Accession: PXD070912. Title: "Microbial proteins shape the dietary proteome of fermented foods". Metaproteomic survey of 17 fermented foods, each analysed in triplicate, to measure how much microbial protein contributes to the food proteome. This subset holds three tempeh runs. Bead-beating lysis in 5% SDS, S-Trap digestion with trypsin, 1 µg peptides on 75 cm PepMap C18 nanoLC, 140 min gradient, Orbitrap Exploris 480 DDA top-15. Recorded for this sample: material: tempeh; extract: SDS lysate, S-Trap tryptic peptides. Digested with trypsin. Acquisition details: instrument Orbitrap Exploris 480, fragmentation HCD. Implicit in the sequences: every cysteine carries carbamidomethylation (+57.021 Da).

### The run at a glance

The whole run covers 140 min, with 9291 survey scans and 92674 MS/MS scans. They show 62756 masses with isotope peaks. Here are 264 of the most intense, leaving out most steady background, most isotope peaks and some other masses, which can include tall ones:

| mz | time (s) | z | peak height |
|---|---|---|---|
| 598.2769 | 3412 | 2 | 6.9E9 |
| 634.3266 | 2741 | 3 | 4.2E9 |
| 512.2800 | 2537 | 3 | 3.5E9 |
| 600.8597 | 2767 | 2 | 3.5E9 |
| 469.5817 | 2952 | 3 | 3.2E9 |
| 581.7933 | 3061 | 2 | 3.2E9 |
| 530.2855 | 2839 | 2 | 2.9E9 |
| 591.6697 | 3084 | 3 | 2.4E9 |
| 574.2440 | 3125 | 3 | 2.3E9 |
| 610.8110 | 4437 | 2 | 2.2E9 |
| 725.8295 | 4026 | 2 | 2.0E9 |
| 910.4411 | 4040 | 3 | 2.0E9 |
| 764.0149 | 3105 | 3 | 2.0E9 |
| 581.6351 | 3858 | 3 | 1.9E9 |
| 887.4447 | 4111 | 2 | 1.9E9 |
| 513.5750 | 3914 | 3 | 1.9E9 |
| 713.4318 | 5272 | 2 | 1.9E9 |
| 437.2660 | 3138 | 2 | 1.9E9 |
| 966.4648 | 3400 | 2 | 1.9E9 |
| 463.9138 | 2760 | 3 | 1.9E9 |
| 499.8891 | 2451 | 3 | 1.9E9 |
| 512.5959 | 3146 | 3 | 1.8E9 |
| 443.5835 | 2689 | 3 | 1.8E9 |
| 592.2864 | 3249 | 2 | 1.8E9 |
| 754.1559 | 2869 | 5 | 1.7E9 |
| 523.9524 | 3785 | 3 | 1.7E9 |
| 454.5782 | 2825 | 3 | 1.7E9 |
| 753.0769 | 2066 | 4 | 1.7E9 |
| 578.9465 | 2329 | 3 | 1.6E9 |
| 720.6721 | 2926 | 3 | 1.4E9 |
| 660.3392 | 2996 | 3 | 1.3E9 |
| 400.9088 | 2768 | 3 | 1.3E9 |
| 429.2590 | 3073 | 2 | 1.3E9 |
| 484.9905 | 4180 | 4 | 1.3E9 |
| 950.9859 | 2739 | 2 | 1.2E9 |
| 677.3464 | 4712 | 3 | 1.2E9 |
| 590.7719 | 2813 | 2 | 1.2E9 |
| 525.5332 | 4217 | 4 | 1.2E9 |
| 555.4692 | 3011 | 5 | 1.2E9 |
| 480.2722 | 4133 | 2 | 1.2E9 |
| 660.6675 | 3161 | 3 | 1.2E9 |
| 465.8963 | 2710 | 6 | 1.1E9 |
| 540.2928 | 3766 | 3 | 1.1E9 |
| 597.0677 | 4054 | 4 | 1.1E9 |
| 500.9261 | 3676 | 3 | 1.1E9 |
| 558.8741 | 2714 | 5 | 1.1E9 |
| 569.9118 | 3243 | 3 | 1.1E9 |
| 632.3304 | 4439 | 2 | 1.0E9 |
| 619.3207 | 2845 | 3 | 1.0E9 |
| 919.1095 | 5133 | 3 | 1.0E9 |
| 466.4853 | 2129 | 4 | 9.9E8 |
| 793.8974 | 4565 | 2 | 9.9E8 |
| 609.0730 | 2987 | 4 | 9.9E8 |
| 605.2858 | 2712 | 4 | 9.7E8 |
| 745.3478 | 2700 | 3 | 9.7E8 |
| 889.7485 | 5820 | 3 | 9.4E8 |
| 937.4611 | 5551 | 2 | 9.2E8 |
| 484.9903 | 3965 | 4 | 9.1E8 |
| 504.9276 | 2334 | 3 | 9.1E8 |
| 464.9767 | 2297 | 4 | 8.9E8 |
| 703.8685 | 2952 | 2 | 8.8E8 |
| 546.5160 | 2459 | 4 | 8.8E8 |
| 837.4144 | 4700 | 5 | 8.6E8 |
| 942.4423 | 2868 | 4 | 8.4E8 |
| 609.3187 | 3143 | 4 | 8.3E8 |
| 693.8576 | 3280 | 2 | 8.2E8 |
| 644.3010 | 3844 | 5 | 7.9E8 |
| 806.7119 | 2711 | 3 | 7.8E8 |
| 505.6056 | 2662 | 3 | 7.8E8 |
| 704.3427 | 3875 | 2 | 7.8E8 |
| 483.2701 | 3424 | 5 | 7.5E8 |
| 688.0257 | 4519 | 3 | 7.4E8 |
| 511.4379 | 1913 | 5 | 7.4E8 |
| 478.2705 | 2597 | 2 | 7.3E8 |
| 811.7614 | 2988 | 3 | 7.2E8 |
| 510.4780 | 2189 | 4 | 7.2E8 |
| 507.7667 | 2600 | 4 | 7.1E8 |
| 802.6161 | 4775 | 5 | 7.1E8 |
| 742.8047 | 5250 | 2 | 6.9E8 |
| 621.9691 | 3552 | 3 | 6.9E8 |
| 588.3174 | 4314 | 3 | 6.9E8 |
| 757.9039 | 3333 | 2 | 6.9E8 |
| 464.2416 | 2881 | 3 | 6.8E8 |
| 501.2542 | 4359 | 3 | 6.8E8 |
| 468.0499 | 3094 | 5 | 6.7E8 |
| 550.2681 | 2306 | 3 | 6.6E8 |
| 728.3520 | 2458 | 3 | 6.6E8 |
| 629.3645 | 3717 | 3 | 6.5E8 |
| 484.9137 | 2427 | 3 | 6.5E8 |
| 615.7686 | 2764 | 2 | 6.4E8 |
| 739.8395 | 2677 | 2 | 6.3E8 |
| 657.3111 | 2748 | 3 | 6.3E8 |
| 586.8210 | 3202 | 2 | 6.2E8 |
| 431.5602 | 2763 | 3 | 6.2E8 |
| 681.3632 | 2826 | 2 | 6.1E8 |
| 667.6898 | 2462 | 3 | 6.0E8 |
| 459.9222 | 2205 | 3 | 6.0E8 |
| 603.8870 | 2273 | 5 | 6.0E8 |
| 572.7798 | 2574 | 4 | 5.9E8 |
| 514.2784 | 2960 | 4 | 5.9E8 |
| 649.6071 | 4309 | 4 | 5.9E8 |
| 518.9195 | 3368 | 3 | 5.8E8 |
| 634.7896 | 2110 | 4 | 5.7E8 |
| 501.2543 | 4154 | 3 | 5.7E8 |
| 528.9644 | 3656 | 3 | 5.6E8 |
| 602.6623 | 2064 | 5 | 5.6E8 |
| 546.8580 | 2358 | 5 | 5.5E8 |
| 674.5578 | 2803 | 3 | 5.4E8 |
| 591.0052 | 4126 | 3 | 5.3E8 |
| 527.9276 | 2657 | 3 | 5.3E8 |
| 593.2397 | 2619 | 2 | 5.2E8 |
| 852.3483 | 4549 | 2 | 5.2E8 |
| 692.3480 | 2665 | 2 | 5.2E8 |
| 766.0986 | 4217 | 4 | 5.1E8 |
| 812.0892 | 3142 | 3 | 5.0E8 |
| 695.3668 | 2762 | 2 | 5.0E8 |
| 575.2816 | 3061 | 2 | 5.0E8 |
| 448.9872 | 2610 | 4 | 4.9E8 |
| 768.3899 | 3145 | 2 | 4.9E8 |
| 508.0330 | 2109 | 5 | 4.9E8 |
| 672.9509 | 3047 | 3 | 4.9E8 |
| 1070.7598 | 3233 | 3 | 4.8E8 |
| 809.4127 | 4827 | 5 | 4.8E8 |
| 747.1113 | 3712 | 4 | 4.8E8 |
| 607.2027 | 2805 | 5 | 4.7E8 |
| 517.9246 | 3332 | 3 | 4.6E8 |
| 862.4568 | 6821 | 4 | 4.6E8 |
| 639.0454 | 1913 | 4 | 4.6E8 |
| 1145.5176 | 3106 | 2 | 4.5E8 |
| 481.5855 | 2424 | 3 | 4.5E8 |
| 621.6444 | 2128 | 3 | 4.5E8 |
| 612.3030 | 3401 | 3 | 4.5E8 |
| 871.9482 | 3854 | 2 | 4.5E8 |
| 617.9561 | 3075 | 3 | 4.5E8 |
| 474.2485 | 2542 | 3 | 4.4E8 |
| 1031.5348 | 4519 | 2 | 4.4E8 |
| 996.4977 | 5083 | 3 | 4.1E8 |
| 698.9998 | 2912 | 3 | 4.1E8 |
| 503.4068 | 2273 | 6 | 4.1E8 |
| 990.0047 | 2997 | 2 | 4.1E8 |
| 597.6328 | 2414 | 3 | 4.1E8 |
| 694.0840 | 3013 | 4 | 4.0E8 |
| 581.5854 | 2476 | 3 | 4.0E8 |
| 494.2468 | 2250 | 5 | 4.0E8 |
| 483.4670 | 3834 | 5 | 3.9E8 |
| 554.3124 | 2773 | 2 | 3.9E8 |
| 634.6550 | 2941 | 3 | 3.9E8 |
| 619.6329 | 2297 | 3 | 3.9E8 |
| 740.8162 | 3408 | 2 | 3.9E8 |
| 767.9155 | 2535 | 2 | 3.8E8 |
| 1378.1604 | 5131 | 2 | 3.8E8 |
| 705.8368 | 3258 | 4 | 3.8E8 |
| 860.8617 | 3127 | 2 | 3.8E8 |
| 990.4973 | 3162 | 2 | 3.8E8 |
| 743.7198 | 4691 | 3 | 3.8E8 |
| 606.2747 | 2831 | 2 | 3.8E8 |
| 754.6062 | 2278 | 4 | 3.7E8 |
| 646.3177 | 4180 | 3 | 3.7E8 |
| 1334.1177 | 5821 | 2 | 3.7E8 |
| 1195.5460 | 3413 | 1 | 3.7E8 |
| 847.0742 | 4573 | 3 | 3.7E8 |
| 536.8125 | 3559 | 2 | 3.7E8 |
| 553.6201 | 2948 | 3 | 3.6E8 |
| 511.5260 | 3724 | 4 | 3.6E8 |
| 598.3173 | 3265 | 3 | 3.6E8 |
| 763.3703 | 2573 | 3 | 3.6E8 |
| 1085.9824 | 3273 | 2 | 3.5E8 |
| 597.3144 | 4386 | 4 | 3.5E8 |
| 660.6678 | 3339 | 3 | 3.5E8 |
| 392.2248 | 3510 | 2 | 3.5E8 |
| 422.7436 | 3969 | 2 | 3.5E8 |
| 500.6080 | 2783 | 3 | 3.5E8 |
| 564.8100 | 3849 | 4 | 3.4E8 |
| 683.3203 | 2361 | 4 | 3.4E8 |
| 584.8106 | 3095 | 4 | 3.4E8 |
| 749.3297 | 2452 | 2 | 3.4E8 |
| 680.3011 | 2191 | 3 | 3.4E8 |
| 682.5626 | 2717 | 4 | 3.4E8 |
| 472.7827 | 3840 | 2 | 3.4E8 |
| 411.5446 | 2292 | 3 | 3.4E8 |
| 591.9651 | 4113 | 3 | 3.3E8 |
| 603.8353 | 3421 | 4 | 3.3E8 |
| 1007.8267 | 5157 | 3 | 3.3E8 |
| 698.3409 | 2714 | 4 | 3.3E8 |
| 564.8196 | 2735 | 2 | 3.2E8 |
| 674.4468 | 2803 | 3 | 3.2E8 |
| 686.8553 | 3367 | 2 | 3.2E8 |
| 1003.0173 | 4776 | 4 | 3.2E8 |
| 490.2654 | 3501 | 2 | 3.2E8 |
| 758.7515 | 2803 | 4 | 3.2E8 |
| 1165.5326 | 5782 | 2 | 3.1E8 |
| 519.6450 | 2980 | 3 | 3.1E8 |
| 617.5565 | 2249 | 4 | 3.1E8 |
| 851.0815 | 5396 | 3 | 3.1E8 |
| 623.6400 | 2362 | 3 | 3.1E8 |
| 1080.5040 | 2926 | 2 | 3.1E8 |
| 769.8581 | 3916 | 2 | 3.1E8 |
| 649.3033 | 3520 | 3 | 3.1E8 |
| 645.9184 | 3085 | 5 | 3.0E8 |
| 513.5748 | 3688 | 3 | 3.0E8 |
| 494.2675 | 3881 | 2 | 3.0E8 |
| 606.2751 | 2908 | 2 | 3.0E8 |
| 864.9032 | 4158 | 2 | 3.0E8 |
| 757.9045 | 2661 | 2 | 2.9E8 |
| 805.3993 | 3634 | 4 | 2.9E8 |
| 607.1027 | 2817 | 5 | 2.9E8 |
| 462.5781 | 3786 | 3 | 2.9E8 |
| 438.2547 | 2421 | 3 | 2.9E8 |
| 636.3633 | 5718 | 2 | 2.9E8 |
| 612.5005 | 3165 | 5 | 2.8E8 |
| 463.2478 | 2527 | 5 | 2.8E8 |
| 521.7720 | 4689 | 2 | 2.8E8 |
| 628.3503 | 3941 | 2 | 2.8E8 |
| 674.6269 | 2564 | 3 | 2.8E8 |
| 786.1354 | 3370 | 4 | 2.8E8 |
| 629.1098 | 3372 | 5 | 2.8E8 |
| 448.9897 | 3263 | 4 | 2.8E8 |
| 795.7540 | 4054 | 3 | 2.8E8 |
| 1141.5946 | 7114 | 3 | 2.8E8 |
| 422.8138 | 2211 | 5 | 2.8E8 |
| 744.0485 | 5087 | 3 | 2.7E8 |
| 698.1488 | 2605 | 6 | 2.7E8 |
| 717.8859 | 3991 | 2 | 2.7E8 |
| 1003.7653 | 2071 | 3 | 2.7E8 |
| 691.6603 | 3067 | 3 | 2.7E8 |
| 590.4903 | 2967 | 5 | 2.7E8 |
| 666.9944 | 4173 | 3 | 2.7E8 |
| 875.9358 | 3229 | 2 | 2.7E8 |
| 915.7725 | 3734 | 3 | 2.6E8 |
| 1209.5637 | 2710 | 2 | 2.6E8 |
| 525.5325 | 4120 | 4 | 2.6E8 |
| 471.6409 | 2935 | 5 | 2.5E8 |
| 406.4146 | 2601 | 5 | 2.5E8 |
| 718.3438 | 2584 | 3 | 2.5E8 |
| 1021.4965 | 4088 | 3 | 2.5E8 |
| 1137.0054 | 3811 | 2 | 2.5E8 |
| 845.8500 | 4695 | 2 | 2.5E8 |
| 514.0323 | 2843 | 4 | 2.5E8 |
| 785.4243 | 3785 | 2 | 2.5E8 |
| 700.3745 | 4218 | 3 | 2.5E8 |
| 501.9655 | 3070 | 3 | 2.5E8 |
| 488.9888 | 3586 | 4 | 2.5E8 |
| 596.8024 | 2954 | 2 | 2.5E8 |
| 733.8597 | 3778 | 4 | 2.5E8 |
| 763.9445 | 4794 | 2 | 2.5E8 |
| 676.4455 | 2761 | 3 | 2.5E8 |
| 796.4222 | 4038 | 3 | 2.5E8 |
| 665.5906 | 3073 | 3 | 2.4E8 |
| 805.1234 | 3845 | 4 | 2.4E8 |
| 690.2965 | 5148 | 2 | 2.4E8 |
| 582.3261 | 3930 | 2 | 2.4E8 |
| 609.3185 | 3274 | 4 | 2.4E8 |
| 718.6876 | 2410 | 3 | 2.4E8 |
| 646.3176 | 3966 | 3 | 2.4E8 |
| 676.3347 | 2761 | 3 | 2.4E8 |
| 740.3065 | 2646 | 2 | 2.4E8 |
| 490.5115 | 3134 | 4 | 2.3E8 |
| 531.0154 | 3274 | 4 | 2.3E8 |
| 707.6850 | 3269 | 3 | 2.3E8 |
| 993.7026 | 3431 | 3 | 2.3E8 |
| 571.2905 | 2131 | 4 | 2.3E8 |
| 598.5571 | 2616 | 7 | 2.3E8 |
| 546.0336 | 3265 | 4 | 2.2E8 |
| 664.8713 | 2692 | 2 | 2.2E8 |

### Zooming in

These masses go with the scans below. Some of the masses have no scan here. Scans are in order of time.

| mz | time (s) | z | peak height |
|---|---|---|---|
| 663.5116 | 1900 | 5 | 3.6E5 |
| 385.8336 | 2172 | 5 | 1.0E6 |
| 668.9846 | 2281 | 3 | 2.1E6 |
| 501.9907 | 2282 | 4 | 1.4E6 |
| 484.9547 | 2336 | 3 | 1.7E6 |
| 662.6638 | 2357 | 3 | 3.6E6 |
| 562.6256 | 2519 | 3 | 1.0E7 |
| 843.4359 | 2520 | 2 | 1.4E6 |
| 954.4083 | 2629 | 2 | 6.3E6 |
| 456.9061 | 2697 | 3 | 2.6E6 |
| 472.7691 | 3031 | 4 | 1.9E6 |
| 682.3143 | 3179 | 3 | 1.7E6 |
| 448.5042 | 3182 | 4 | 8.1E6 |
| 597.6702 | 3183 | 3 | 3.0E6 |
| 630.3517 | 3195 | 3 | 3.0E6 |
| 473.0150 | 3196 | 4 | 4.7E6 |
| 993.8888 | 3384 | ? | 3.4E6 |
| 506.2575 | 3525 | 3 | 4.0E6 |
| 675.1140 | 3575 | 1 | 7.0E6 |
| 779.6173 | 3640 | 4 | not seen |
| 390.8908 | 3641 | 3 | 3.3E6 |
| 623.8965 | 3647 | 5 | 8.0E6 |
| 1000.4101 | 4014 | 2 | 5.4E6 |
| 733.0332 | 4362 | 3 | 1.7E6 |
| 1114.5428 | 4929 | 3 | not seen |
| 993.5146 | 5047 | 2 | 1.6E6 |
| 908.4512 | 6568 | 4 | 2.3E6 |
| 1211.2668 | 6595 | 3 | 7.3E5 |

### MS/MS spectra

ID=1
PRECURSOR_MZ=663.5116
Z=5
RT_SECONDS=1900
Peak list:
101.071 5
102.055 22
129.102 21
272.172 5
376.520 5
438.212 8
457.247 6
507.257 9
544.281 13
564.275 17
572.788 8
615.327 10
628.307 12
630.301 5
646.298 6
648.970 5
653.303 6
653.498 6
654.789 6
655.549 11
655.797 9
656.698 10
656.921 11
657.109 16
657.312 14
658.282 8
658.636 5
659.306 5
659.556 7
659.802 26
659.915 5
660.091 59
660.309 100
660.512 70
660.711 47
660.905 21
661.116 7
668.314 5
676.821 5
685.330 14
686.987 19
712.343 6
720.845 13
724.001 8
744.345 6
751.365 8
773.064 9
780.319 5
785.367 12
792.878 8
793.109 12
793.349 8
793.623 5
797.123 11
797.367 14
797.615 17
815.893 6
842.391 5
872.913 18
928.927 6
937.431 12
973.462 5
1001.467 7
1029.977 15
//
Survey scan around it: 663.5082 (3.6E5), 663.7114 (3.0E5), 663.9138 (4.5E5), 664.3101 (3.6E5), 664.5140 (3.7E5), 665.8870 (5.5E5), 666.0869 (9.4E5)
Ranked matches:
* KPERTEASNNQGGAENEENKEKEEASNAPR, 90%
Fragment matches: 102.055 = imm. E, 686.987 = y19(3+), 872.913 = y15(2+), 564.275 = b10(2+), 1029.977 = y19(2+), 685.330 = b13(2+), 544.281 = y5, 720.845 = b14(2+), 937.431 = y16(2+), 628.307 = b11(2+), 785.367 = b15(2+), 615.327 = y6, 507.257 = b9(2+), 751.365 = y13(2+), 438.212 = b12(3+), 1001.467 = y18(2+), 712.343 = b14-NH3(2+), 815.893 = y14(2+), 457.247 = y4, 928.927 = y16-NH3(2+), 101.071 = imm. Q, 659.915 = parent-H2O(5+), 842.391 = b16(2+), 376.520 = b10(3+), 648.970 = y17(3+), 272.172 = y2, 676.821 = b13-NH3(2+)

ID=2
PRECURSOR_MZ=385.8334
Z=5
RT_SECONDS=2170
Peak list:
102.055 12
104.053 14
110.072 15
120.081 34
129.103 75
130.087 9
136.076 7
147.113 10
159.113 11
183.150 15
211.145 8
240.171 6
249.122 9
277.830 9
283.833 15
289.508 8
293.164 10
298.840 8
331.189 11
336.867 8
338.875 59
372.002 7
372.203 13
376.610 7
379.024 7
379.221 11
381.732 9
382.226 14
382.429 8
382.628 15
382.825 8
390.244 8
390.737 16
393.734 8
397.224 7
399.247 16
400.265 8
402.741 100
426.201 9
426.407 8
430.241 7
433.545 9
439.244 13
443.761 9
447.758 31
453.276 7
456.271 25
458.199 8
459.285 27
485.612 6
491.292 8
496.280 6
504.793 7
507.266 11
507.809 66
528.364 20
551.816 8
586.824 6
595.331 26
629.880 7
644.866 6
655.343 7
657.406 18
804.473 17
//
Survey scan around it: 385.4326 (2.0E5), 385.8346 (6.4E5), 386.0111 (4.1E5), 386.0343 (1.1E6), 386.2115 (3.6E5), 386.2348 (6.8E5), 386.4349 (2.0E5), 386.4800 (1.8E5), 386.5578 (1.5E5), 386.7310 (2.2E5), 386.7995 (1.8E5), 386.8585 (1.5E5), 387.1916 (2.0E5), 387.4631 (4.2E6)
Ranked matches:
* KKPEKVSNPLFEKRPK, 99%
Fragment matches: 402.741 = y6(2+), 129.103 = b2(2+), 507.809 = y8(2+), 338.875 = y8(3+), 120.081 = imm. F, 447.758 = b8-NH3(2+), 459.285 = y7(2+), 456.271 = b8(2+), 528.364 = y4, 657.406 = y5, 804.473 = y6, 390.737 = b7-NH3(2+), 399.247 = b7(2+), 183.150 = int. PL-CO, 382.628 = parent-NH3(5+) iso1, 102.055 = imm. E, 147.113 = y1, 130.087 = y1-NH3, 393.734 = y6-H2O(2+), 211.145 = int. PL, 382.429 = parent-NH3(5+), 336.867 = b9(3+), 400.265 = y3, 390.244 = b7-H2O(2+), 504.793 = b9(2+), 655.343 = int. PEKVSN, 240.171 = b2-NH3, 496.280 = b9-NH3(2+)

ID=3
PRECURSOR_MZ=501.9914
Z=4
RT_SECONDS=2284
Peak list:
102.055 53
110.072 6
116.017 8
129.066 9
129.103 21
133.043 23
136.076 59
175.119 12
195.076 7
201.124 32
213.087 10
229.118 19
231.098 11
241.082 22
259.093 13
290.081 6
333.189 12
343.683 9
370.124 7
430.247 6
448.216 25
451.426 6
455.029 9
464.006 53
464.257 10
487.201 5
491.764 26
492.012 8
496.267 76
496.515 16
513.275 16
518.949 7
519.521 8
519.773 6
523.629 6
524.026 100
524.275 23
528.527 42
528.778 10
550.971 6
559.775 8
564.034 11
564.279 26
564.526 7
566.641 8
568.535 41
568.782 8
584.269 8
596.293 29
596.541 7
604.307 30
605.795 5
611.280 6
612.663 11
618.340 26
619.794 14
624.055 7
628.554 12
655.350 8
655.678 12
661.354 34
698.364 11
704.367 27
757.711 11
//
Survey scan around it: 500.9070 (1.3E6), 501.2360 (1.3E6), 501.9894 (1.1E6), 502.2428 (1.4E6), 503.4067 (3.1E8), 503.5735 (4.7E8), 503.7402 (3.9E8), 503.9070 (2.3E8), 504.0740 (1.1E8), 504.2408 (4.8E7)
Ranked matches:
* DINKQHDTTNAYGVDTGR, 90%
Fragment matches: 136.076 = imm. Y, 201.124 = a2, 604.307 = y6, 448.216 = y4, 229.118 = b2, 619.794 = b11(2+), 175.119 = y1, 333.189 = y3, 584.269 = b10(2+), 110.072 = imm. H, 611.280 = b11-NH3(2+)

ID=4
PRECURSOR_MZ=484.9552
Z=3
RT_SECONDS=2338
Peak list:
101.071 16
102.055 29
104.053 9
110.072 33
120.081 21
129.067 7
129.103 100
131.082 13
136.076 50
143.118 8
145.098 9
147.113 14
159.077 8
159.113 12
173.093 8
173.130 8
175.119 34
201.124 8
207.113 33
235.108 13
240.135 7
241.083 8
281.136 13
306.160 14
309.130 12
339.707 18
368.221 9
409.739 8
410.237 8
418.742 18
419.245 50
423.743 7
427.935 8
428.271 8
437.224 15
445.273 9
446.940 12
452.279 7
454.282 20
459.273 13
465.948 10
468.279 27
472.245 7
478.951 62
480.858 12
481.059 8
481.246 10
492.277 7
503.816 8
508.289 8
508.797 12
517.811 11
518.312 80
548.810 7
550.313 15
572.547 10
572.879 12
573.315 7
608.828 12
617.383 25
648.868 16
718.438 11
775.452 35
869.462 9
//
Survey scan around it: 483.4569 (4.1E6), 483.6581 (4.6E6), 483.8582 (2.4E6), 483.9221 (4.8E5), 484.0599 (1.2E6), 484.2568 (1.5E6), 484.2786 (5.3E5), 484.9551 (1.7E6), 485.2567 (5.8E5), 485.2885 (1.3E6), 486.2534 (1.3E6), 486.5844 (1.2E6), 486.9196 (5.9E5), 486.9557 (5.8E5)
Ranked matches:
* GGGHKIKGTVVLMR, 99%
Fragment matches: 518.312 = y4, 478.951 = parent-H2O(3+), 419.245 = y3, 775.452 = y7, 175.119 = y1, 110.072 = imm. H, 468.279 = b10(2+), 617.383 = y5, 339.707 = b7(2+), 418.742 = b9(2+), 550.313 = b6, 437.224 = b5, 306.160 = y2, 459.273 = b10-H2O(2+), 131.082 = int. GT-CO, 281.136 = a4, 309.130 = b4, 446.940 = y12(3+), 517.811 = b11(2+), 718.438 = y6, 465.948 = y13(3+), 104.053 = imm. M, 368.221 = b8(2+), 173.130 = int. TV-CO, 159.077 = int. GT, 428.271 = y11(3+) iso1, 427.935 = y11(3+), 410.237 = b9-H2O(2+) iso1, 201.124 = int. TV, 409.739 = b9-H2O(2+), 452.279 = y8(2+)

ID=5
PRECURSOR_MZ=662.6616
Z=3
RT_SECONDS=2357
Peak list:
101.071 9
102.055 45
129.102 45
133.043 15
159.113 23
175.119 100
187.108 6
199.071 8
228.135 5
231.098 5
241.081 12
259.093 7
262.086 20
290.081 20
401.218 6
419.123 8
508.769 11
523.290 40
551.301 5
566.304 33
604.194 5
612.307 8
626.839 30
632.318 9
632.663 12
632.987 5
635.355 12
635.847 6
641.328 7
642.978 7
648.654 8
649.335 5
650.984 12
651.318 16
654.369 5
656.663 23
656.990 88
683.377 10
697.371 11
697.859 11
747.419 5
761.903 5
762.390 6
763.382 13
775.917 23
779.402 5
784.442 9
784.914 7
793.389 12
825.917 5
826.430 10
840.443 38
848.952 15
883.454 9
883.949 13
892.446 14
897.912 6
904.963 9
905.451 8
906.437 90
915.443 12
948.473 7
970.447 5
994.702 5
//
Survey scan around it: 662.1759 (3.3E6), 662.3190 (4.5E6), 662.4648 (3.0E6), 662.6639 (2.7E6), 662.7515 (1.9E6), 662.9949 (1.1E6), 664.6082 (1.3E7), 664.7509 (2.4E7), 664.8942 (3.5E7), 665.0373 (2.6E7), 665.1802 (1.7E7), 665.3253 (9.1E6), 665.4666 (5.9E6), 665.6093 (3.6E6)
Ranked matches:
* CEEGQIPRPRPQHPER, 99%
Fragment matches: 175.119 = y1, 906.437 = b15(2+), 656.990 = parent-NH3(3+), 102.055 = imm. E, 523.290 = y13(3+), 840.443 = y14-NH3(2+), 566.304 = y14(3+), 626.839 = y10-NH3(2+), 775.917 = y13-NH3(2+), 656.663 = parent-H2O(3+), 290.081 = b2, 262.086 = a2, 133.043 = a1, 848.952 = y14(2+), 763.382 = y6, 793.389 = b13(2+), 635.355 = y10(2+), 241.081 = int. EE-H2O, 508.769 = y8(2+), 683.377 = y11-NH3(2+), 784.442 = y13(2+), 101.071 = imm. Q, 904.963 = y15-NH3(2+), 612.307 = b10(2+), 419.123 = b3, 259.093 = int. EE, 897.912 = b15-NH3(2+), 401.218 = y3, 604.194 = b5, 747.419 = y12-NH3(2+), 231.098 = int. EE-CO, 970.447 = b8

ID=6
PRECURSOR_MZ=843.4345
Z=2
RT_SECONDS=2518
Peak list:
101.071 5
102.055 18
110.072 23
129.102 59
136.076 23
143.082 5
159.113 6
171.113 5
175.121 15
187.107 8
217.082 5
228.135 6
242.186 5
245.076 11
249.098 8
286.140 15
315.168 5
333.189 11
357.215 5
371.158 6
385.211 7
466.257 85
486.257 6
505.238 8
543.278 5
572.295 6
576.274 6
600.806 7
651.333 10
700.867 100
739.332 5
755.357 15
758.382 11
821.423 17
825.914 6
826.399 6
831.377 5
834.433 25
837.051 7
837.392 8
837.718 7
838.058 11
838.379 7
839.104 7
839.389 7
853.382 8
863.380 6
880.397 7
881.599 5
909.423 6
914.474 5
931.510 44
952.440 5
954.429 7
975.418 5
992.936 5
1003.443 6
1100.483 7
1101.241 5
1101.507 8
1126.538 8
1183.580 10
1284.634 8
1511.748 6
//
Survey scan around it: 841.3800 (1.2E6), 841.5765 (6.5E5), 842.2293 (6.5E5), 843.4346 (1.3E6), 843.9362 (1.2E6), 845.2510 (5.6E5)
Ranked matches:
* AVDVTGPDGASVQGTRR, 90%
Fragment matches: 700.867 = y14(2+), 466.257 = y9(2+), 931.510 = y9, 834.433 = parent-H2O(2+), 175.121 = y1, 755.357 = b8, 286.140 = b3, 758.382 = y15(2+), 651.333 = y13(2+), 1183.580 = y12-NH3, 1284.634 = y13-NH3, 187.107 = int. SV, 385.211 = b4, 600.806 = y12(2+), 486.257 = b5, 159.113 = int. SV-CO, 1511.748 = b16, 371.158 = int. TGPD, 228.135 = int. VQ, 572.295 = y11(2+), 357.215 = a4, 101.071 = imm. Q, 171.113 = b2, 914.474 = y9-NH3, 543.278 = b6, 952.440 = b11-H2O, 315.168 = int. SVQ

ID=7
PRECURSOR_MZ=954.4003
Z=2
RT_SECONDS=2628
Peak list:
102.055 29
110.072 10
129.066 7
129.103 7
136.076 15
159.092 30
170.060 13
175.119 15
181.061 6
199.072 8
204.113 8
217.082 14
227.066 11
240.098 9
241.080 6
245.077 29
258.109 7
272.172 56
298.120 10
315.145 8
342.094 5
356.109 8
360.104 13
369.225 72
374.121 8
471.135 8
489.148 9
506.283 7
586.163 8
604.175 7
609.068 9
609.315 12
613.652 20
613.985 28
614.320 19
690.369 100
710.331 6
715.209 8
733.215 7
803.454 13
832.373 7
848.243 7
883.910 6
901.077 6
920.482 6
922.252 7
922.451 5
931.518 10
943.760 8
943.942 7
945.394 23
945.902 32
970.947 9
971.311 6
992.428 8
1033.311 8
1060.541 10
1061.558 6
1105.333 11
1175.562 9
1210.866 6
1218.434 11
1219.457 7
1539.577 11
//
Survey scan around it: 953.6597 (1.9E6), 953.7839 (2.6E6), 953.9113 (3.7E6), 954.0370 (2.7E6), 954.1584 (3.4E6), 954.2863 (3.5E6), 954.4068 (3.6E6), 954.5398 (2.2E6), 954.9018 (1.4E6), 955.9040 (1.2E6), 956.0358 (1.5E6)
Ranked matches:
* EDEDDEDEQIPSHPPR, 99%
Fragment matches: 690.369 = y6, 369.225 = y3, 272.172 = y2, 945.902 = parent-H2O(2+) iso1, 102.055 = a1, 245.077 = b2, 945.394 = parent-H2O(2+), 175.119 = y1, 217.082 = a2, 803.454 = y7, 360.104 = int. DED, 1218.434 = b10, 1539.577 = b13, 227.066 = b2-H2O, 110.072 = imm. H, 931.518 = y8, 240.098 = int. EQ-H2O, 489.148 = b4, 356.109 = b3-H2O, 374.121 = b3, 471.135 = b4-H2O, 586.163 = b5-H2O, 715.209 = b6-H2O, 258.109 = int. EQ, 832.373 = y14(2+), 604.175 = b5, 733.215 = b6, 848.243 = b7, 506.283 = y4, 710.331 = y12(2+), 342.094 = int. DED-H2O

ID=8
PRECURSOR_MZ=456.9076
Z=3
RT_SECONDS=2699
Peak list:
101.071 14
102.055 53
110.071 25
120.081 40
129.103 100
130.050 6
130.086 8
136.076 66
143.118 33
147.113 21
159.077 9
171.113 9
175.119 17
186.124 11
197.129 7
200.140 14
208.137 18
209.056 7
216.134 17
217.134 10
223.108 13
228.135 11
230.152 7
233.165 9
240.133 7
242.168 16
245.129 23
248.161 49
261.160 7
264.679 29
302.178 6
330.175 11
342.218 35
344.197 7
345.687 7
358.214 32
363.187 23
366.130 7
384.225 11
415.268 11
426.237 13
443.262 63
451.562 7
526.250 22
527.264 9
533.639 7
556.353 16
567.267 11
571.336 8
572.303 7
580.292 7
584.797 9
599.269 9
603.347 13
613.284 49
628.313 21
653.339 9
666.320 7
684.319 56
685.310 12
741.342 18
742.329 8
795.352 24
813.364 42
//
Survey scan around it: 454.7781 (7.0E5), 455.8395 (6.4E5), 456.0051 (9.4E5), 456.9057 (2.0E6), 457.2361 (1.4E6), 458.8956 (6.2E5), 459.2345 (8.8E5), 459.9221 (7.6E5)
Ranked matches:
* SKNILEASYDTK, 99%
Fragment matches: 129.103 = y1-H2O, 136.076 = imm. Y, 443.262 = b4, 684.319 = y6, 102.055 = imm. E, 248.161 = y2, 613.284 = y5, 813.364 = y7, 795.352 = y7-H2O, 363.187 = y3, 526.250 = y4, 147.113 = y1, 216.134 = b2, 200.140 = int. NI-CO, 426.237 = b4-NH3, 330.175 = b3, 415.268 = a4, 228.135 = int. NI, 159.077 = int. AS, 130.086 = y1-NH3, 366.130 = int. SYD, 230.152 = y2-H2O

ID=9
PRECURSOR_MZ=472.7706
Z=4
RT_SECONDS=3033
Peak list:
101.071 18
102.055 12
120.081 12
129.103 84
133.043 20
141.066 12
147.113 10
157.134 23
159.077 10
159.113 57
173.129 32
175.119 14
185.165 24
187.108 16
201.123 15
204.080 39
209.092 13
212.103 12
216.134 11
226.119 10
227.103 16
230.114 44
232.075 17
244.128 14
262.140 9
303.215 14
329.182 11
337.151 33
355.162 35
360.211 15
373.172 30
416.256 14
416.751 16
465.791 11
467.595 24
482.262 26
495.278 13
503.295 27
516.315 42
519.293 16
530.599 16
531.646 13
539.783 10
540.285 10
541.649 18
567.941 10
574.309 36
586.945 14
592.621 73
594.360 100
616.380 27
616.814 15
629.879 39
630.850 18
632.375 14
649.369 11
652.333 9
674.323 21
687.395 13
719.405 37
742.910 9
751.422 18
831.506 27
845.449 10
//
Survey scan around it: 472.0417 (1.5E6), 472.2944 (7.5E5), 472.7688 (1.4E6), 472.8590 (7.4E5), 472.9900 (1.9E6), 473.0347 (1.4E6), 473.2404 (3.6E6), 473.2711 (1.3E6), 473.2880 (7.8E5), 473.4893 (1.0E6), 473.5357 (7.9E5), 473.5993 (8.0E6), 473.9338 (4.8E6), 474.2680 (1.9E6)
Ranked matches:
* SVSLQLISATKADANGKGK, 90%
Fragment matches: 129.103 = y1-H2O, 159.113 = a2, 574.309 = y12(2+), 503.295 = y5, 101.071 = imm. Q, 630.850 = y13(2+), 751.422 = y15(2+), 187.108 = b2, 495.278 = y10(2+), 687.395 = y14(2+), 147.113 = y1, 742.910 = y15-NH3(2+)

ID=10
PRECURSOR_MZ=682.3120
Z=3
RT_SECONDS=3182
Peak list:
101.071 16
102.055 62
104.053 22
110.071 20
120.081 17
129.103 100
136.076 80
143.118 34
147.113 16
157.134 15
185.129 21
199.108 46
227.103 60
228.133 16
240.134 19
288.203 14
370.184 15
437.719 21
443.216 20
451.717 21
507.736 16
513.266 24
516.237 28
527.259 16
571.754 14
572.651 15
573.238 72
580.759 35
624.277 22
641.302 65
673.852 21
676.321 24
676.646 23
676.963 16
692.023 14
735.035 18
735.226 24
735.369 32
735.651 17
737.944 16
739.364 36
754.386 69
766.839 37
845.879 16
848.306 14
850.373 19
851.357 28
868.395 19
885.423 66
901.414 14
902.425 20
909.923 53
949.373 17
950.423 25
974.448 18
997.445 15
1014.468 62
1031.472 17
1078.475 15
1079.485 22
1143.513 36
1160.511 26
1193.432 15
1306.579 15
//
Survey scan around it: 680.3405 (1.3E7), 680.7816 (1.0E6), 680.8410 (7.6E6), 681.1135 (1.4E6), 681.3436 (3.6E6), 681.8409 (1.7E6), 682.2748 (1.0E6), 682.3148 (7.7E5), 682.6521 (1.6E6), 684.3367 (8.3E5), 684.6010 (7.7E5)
Ranked matches:
* PEKGTPEYEEMINNHEK, 99%
Fragment matches: 129.103 = y1-H2O, 136.076 = imm. Y, 754.386 = y6, 885.423 = y7, 641.302 = y5, 1014.468 = y8, 102.055 = imm. E, 227.103 = b2, 909.923 = y15(2+), 199.108 = a2, 766.839 = y12(2+), 739.364 = b7, 1143.513 = y9, 580.759 = b10(2+), 516.237 = b9(2+), 1160.511 = b10, 513.266 = b5, 676.321 = parent-H2O(3+), 676.646 = parent-NH3(3+), 624.277 = y5-NH3, 104.053 = imm. M, 451.717 = b8(2+), 902.425 = b8, 110.071 = imm. H, 443.216 = y7(2+), 868.395 = y7-NH3, 974.448 = y16(2+), 1031.472 = b9, 147.113 = y1, 228.133 = int. IN, 845.879 = y14(2+), 527.259 = y4, 507.736 = y8(2+), 1306.579 = y10, 370.184 = b7(2+), 997.445 = y8-NH3, 901.414 = y15-NH3(2+), 571.754 = b10-H2O(2+)

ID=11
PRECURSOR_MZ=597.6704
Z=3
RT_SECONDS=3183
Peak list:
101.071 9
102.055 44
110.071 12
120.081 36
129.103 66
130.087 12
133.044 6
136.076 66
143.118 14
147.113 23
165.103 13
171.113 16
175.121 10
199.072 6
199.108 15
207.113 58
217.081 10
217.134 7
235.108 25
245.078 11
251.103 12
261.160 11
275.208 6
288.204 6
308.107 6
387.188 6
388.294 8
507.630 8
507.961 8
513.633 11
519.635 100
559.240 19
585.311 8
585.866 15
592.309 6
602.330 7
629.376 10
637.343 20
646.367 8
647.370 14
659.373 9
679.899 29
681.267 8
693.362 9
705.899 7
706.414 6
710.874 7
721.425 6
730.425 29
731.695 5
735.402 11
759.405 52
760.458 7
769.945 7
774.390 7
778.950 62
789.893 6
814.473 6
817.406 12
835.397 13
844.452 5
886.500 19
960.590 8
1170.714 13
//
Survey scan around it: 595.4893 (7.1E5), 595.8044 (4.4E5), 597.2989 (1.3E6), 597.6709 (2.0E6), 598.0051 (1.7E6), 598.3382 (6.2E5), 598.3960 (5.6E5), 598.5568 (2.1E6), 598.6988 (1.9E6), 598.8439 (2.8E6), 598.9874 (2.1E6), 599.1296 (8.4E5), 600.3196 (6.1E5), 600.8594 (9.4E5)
Ranked matches:
* YAPTTSPLSIEKDIKK, 99%
Fragment matches: 519.635 = y14(3+), 129.103 = y1-H2O, 136.076 = imm. Y, 778.950 = y14(2+), 207.113 = a2, 102.055 = imm. E, 679.899 = y12(2+), 730.425 = y13(2+), 235.108 = b2, 147.113 = y1, 585.866 = y10(2+), 1170.714 = y10, 130.087 = y1-NH3, 629.376 = y11(2+), 693.362 = b13-H2O(2+), 388.294 = y3, 760.458 = y6, 769.945 = y14-H2O(2+), 387.188 = int. PTTS, 814.473 = y15(2+), 721.425 = y13-H2O(2+), 275.208 = y2

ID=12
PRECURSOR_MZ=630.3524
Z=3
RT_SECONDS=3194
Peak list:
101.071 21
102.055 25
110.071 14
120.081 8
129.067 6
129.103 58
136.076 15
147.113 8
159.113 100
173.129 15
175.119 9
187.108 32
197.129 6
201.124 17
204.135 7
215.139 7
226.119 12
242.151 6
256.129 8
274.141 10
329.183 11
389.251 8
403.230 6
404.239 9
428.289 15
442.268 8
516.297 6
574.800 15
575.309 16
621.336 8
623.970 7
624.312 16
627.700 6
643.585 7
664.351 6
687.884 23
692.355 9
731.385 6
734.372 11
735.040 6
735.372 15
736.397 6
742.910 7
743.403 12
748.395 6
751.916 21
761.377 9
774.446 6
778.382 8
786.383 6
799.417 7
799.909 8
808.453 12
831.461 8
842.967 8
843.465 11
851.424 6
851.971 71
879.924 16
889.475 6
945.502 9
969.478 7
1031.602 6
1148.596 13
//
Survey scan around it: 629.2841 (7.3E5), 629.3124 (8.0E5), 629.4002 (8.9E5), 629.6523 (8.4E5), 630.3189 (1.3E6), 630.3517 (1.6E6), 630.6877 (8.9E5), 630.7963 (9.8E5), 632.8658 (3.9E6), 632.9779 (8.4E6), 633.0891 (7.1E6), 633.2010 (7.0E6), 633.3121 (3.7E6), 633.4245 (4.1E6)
Against scan 9, the neutral mass is about 0.98 Da heavier. Shared peaks include that scan's b2 and y1. Moved by the same mass, divided by the ion's charge: that scan's y12(2+) to 574.800, y14(2+) to 687.884, y15(2+) to 751.916.
Ranked matches:
* SVSLQLISATKADAN[Deamidated]GKGK, 95%
Fragment matches: 159.113 = a2, 851.971 = y17(2+), 129.103 = y1-H2O, 187.108 = b2, 687.884 = y14(2+), 751.916 = y15(2+), 101.071 = imm. Q, 201.124 = int. SL, 575.309 = y6, 173.129 = int. SL-CO, 574.800 = y12(2+), 1148.596 = y12, 743.403 = y15-NH3(2+), 808.453 = y16(2+), 329.183 = int. SLQ, 843.465 = b17(2+), 274.141 = b3, 761.377 = y8, 389.251 = y4, 442.268 = int. SLQL, 147.113 = y1, 256.129 = b3-H2O, 842.967 = y17-H2O(2+), 204.135 = y2, 742.910 = y15-H2O(2+), 242.151 = int. LQ, 889.475 = y9

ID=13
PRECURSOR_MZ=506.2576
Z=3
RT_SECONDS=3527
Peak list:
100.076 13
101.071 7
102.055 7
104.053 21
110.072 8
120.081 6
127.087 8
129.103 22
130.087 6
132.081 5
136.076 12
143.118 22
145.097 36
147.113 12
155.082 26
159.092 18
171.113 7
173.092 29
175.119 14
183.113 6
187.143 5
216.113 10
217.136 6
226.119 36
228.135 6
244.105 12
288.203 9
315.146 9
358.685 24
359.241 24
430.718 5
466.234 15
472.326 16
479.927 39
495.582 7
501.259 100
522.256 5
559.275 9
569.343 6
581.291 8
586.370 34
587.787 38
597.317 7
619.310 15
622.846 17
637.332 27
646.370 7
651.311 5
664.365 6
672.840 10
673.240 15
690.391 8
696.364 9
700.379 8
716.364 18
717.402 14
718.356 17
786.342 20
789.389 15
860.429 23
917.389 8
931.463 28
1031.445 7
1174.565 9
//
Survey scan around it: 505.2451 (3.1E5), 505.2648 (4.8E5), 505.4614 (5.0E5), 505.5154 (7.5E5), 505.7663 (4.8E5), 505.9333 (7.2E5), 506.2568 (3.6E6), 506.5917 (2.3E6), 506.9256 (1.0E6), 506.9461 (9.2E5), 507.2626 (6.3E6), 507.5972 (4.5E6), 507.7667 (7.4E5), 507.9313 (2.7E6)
Ranked matches:
* ATAVGWAAAHFSAEK, 99%
Fragment matches: 587.787 = y11(2+), 226.119 = b3-H2O, 145.097 = a2, 173.092 = b2, 931.463 = y9, 155.082 = b2-H2O, 860.429 = y8, 129.103 = y1-H2O, 159.092 = imm. W, 718.356 = y6, 789.389 = y7, 466.234 = y9(2+), 147.113 = y1, 672.840 = y13(2+), 315.146 = int. GWA, 1174.565 = y11, 559.275 = y10(2+), 581.291 = y5, 110.072 = imm. H, 102.055 = imm. E, 120.081 = imm. F, 130.087 = y1-NH3, 228.135 = int. AVG, 430.718 = y8(2+)

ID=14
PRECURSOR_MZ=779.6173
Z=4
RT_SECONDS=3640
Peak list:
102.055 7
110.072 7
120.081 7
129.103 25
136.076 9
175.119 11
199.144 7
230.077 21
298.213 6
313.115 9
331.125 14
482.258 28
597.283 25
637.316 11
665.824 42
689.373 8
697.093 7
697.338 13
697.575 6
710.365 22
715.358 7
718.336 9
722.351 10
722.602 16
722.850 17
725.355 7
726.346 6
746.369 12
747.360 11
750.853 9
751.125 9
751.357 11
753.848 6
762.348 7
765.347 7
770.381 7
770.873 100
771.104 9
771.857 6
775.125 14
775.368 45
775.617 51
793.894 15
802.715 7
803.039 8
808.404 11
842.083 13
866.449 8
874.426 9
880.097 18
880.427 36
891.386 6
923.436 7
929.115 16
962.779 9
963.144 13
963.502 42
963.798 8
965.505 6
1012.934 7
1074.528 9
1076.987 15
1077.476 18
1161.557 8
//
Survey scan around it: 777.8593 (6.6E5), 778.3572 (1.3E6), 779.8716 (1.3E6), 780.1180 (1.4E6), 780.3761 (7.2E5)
Ranked matches:
* DNTFNTWKEQHQHDENKPGVIGSMFR, 99%
Fragment matches: 775.617 = parent-NH3(4+) iso1, 775.368 = parent-NH3(4+), 963.502 = y9, 880.427 = y22(3+) iso1, 482.258 = y9(2+), 597.283 = y5, 710.365 = y6, 230.077 = b2, 880.097 = y22(3+), 722.850 = y24(4+) iso2, 929.115 = y23(3+), 722.602 = y24(4+) iso1, 793.894 = y14(2+), 1076.987 = b17(2+), 331.125 = b3, 775.125 = parent-H2O(4+), 697.338 = y23(4+) iso1, 842.083 = y21(3+), 746.369 = y19(3+), 808.404 = y20(3+), 175.119 = y1, 722.351 = y24(4+), 313.115 = b3-H2O, 962.779 = y24(3+), 866.449 = y8, 120.081 = imm. F, 102.055 = imm. E, 765.347 = b12(2+), 725.355 = y13(2+), 802.715 = b20(3+), 1012.934 = b16(2+), 697.093 = y23(4+), 110.072 = imm. H, 891.386 = b14(2+)

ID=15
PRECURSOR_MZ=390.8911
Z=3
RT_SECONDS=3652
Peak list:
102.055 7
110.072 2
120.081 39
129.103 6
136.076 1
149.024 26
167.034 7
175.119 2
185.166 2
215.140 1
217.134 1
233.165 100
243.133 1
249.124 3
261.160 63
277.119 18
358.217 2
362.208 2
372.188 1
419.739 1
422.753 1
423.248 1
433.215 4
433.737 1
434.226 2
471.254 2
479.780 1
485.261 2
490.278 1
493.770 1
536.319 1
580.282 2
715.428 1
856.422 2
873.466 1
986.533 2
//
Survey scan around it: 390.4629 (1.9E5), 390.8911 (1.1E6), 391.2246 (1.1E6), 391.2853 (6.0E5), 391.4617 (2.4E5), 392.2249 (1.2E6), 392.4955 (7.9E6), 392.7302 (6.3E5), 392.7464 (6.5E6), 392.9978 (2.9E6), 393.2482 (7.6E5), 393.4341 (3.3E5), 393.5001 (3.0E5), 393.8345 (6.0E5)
Ranked matches: no confident match

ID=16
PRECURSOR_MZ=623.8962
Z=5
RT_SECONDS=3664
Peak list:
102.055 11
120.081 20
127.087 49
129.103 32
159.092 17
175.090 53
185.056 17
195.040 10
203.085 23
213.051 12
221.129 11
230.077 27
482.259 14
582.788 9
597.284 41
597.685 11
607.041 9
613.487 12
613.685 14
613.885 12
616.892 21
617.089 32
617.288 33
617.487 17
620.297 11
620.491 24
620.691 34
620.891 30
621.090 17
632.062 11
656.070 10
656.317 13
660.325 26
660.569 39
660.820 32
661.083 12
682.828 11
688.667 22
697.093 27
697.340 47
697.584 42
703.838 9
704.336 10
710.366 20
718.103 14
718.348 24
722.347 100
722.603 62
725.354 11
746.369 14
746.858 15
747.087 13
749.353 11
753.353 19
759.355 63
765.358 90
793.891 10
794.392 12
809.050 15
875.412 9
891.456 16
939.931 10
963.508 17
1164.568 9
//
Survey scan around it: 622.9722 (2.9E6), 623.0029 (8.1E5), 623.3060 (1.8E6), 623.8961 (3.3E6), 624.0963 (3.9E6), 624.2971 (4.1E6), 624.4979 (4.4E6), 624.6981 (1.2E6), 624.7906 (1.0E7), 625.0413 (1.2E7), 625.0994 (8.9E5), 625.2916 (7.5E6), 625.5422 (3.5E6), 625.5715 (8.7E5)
The same neutral mass as scan 14, at another charge and at about the same time. Shared peaks include scan 14's b2, y5, y6, y9, y9(2+), y14(2+) and y19(3+).
Ranked matches:
* DNTFNTWKEQHQHDENKPGVIGSMFR, 90%
Fragment matches: 597.284 = y5, 620.691 = parent-NH3(5+) iso1, 620.891 = parent-NH3(5+) iso2, 230.077 = b2, 620.491 = parent-NH3(5+), 120.081 = imm. F, 710.366 = y6, 963.508 = y9, 621.090 = parent-NH3(5+) iso3, 159.092 = imm. W, 482.259 = y9(2+), 746.369 = y19(3+), 794.392 = y14(2+) iso1, 213.051 = b2-NH3, 620.297 = parent-H2O(5+), 102.055 = imm. E, 793.891 = y14(2+)

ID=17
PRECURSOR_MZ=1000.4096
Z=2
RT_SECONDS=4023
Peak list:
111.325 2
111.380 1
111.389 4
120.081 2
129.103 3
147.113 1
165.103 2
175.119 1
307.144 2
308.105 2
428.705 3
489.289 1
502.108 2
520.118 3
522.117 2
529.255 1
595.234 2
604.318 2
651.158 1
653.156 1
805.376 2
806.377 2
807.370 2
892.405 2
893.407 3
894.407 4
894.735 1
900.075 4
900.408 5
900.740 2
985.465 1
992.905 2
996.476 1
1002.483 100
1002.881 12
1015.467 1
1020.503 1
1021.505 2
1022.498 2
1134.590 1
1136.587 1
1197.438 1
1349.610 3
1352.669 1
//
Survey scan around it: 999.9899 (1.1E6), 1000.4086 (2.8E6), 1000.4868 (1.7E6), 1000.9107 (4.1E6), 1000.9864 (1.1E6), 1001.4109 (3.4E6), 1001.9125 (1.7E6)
Ranked matches: unassigned

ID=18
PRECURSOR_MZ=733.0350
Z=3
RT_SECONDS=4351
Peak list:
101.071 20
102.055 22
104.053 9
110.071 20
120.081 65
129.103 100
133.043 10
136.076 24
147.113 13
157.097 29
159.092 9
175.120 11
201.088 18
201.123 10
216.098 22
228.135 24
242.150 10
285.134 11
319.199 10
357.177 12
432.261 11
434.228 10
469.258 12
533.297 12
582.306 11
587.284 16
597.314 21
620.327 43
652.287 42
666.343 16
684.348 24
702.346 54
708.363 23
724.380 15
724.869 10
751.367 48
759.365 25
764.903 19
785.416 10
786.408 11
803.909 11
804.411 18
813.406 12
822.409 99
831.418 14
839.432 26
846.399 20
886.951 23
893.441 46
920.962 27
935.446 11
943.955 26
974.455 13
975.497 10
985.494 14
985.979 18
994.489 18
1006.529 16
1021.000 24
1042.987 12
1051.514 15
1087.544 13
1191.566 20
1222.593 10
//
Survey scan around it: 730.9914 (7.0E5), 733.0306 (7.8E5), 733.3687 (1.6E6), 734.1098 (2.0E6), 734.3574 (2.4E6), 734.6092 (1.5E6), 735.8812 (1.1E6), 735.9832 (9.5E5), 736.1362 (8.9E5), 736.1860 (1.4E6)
Ranked matches:
* GVAEYAGQKASELAAMSVDTAK, 99%
Fragment matches: 129.103 = a2, 822.409 = y8, 751.367 = y7, 893.441 = y9, 620.327 = y6, 157.097 = b2, 920.962 = y18(2+), 839.432 = y17(2+), 136.076 = imm. Y, 1021.000 = y20(2+), 228.135 = b3, 102.055 = imm. E, 1191.566 = b12, 101.071 = imm. Q, 804.411 = y16(2+) iso1, 201.088 = int. AE, 1006.529 = y10, 587.284 = b12-H2O(2+), 985.494 = y19(2+), 147.113 = y1, 357.177 = b4, 533.297 = y5, 803.909 = y16(2+), 434.228 = y4, 319.199 = y3, 975.497 = b10, 201.123 = y2-NH3, 1222.593 = y12, 104.053 = imm. M
Another precursor seems to contribute: HFLAQSFNTNEDIAEKLQSPDDERK [z=4] - 285.134 = b2, 432.261 = y3, 469.258 = b4, 597.314 = b5, 684.348 = b6, 759.365 = y6, 831.418 = b7, 846.399 = y7, 974.455 = y8, 1087.544 = y9

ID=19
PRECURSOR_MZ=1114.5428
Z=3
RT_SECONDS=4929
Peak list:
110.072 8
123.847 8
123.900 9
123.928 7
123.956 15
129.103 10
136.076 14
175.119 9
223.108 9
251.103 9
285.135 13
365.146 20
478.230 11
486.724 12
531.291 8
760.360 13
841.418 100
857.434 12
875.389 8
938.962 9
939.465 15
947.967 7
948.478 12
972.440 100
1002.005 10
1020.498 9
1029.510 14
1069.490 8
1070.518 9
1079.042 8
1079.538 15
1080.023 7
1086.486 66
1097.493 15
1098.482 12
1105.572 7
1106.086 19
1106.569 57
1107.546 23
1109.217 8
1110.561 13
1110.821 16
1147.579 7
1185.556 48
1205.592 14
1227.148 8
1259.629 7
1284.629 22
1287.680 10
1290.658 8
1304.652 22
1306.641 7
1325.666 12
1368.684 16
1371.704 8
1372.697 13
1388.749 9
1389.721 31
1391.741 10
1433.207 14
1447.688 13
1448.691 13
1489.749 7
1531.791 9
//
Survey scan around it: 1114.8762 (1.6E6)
Ranked matches:
* SYNLQSGDALRVPAGTTYYVVNPDNDENLR, 99%
Fragment matches: 972.440 = y8, 1086.486 = y9, 1185.556 = y10, 1304.652 = b12, 1284.629 = y11, 365.146 = b3, 1368.684 = y25(2+), 939.465 = b18-NH3(2+), 1079.538 = b20(2+) iso1, 1029.510 = b19(2+), 1205.592 = b11, 136.076 = imm. Y, 760.360 = y6, 1447.688 = y12, 1448.691 = y12 iso1, 486.724 = y8(2+), 857.434 = b17-H2O(2+), 478.230 = b4, 223.108 = a2, 1020.498 = b19-H2O(2+), 175.119 = y1, 1070.518 = b20-NH3(2+), 938.962 = b18-H2O(2+), 251.103 = b2, 875.389 = y7, 1079.042 = b20(2+), 531.291 = y4, 947.967 = b18(2+)

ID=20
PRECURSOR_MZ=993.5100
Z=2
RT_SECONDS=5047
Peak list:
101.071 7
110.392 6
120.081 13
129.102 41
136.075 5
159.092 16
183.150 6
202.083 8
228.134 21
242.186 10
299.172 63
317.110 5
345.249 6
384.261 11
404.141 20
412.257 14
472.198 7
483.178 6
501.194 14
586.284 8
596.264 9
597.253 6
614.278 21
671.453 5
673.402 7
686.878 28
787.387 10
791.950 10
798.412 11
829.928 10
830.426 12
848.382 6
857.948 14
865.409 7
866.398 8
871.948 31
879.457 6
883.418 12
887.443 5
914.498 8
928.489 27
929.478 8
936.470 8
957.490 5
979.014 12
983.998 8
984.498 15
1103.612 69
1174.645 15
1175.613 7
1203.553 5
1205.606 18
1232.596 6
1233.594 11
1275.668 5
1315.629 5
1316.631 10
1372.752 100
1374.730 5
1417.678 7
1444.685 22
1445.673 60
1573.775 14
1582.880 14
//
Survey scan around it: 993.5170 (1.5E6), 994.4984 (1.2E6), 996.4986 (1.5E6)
Ranked matches:
* NSDSPLPTAPGYDVAGVVVK, 90%
Fragment matches: 1372.752 = y14, 1103.612 = y11, 129.102 = y1-H2O, 686.878 = y14(2+), 228.134 = int. VAG, 614.278 = b6, 404.141 = b4, 1174.645 = y12, 984.498 = parent-H2O(2+), 1582.880 = y16, 501.194 = b5, 883.418 = b9, 791.950 = y16(2+), 596.264 = b6-H2O, 586.284 = a6, 866.398 = b9-NH3, 202.083 = b2, 865.409 = b9-H2O, 597.253 = b6-NH3, 345.249 = y3, 483.178 = b5-H2O, 136.075 = imm. Y, 671.453 = y7, 317.110 = b3

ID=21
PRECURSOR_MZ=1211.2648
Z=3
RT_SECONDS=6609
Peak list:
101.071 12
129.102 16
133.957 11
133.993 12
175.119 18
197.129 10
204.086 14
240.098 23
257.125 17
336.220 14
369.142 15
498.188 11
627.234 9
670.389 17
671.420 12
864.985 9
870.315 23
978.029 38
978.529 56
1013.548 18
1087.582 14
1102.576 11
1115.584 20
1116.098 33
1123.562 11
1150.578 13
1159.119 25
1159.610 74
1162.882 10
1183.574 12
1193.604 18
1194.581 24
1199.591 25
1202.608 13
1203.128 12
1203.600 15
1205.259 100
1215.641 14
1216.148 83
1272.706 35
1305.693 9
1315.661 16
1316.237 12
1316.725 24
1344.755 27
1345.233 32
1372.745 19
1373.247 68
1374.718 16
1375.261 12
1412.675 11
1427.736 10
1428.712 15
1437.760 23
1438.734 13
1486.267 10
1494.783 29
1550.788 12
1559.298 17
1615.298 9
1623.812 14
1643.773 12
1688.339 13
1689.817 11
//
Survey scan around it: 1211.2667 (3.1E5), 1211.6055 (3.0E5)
Ranked matches: unknown

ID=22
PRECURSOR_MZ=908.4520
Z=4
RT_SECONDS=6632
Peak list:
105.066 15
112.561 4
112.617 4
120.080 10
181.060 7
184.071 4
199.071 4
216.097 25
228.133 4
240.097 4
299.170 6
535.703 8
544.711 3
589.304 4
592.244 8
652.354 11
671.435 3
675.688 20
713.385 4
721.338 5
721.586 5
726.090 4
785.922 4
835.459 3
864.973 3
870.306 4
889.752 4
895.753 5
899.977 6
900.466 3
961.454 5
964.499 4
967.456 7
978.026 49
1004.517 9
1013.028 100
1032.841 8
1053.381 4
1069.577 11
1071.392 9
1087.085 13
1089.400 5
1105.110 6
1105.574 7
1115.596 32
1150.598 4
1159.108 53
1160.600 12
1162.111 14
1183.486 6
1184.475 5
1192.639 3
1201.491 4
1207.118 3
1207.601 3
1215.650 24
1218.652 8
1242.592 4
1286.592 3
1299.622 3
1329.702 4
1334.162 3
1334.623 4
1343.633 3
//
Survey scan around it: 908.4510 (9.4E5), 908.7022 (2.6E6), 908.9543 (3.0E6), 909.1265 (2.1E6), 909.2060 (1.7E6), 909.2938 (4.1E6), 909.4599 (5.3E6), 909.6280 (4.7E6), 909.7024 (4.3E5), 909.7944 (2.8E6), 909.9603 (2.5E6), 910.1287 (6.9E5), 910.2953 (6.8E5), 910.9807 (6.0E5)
Ranked matches:
* QQEEENEGGSILSGFAPEFLEHAFVVDRQIVR, 60%
Fragment matches: 1159.108 = y20(2+), 978.026 = y16(2+), 1115.596 = y19(2+), 1215.650 = y21(2+), 1087.085 = y18(2+), 652.354 = y16(3+), 120.080 = imm. F, 1071.392 = b10-NH3, 1183.486 = b11-H2O, 1184.475 = b11-NH3, 240.097 = b2-NH3, 870.306 = b7-NH3, 1201.491 = b11, 1150.598 = y20-NH3(2+), 1207.118 = y21-NH3(2+), 864.973 = y14(2+), 671.435 = y5

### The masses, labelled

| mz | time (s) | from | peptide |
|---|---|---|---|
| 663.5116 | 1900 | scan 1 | KPERTEASNNQGGAENEENKEKEEASNAPR |
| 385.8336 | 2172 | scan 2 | KKPEKVSNPLFEKRPK |
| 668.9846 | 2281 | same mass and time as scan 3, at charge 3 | DINKQHDTTNAYGVDTGR |
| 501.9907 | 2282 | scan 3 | DINKQHDTTNAYGVDTGR |
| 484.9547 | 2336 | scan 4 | GGGHKIKGTVVLMR |
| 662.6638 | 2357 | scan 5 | CEEGQIPRPRPQHPER |
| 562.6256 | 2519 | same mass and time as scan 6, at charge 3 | AVDVTGPDGASVQGTRR |
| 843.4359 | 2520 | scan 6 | AVDVTGPDGASVQGTRR |
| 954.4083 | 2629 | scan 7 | EDEDDEDEQIPSHPPR |
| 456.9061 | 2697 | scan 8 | SKNILEASYDTK |
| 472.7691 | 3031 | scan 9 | SVSLQLISATKADANGKGK |
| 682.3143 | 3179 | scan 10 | PEKGTPEYEEMINNHEK |
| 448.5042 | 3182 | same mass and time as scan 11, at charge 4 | YAPTTSPLSIEKDIKK |
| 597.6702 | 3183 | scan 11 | YAPTTSPLSIEKDIKK |
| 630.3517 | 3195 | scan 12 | SVSLQLISATKADAN[Deamidated]GKGK |
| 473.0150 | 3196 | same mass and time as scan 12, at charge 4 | SVSLQLISATKADAN[Deamidated]GKGK |
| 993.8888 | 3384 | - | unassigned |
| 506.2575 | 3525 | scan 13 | ATAVGWAAAHFSAEK |
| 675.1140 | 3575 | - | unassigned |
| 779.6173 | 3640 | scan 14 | DNTFNTWKEQHQHDENKPGVIGSMFR |
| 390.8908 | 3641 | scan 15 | unassigned |
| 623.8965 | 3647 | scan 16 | DNTFNTWKEQHQHDENKPGVIGSMFR |
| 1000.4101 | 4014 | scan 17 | unassigned |
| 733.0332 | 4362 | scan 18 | GVAEYAGQKASELAAMSVDTAK |
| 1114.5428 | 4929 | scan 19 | SYNLQSGDALRVPAGTTYYVVNPDNDENLR |
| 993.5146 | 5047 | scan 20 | NSDSPLPTAPGYDVAGVVVK |
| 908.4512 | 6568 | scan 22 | QQEEENEGGSILSGFAPEFLEHAFVVDRQIVR (uncertain) |
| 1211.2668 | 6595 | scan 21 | unassigned |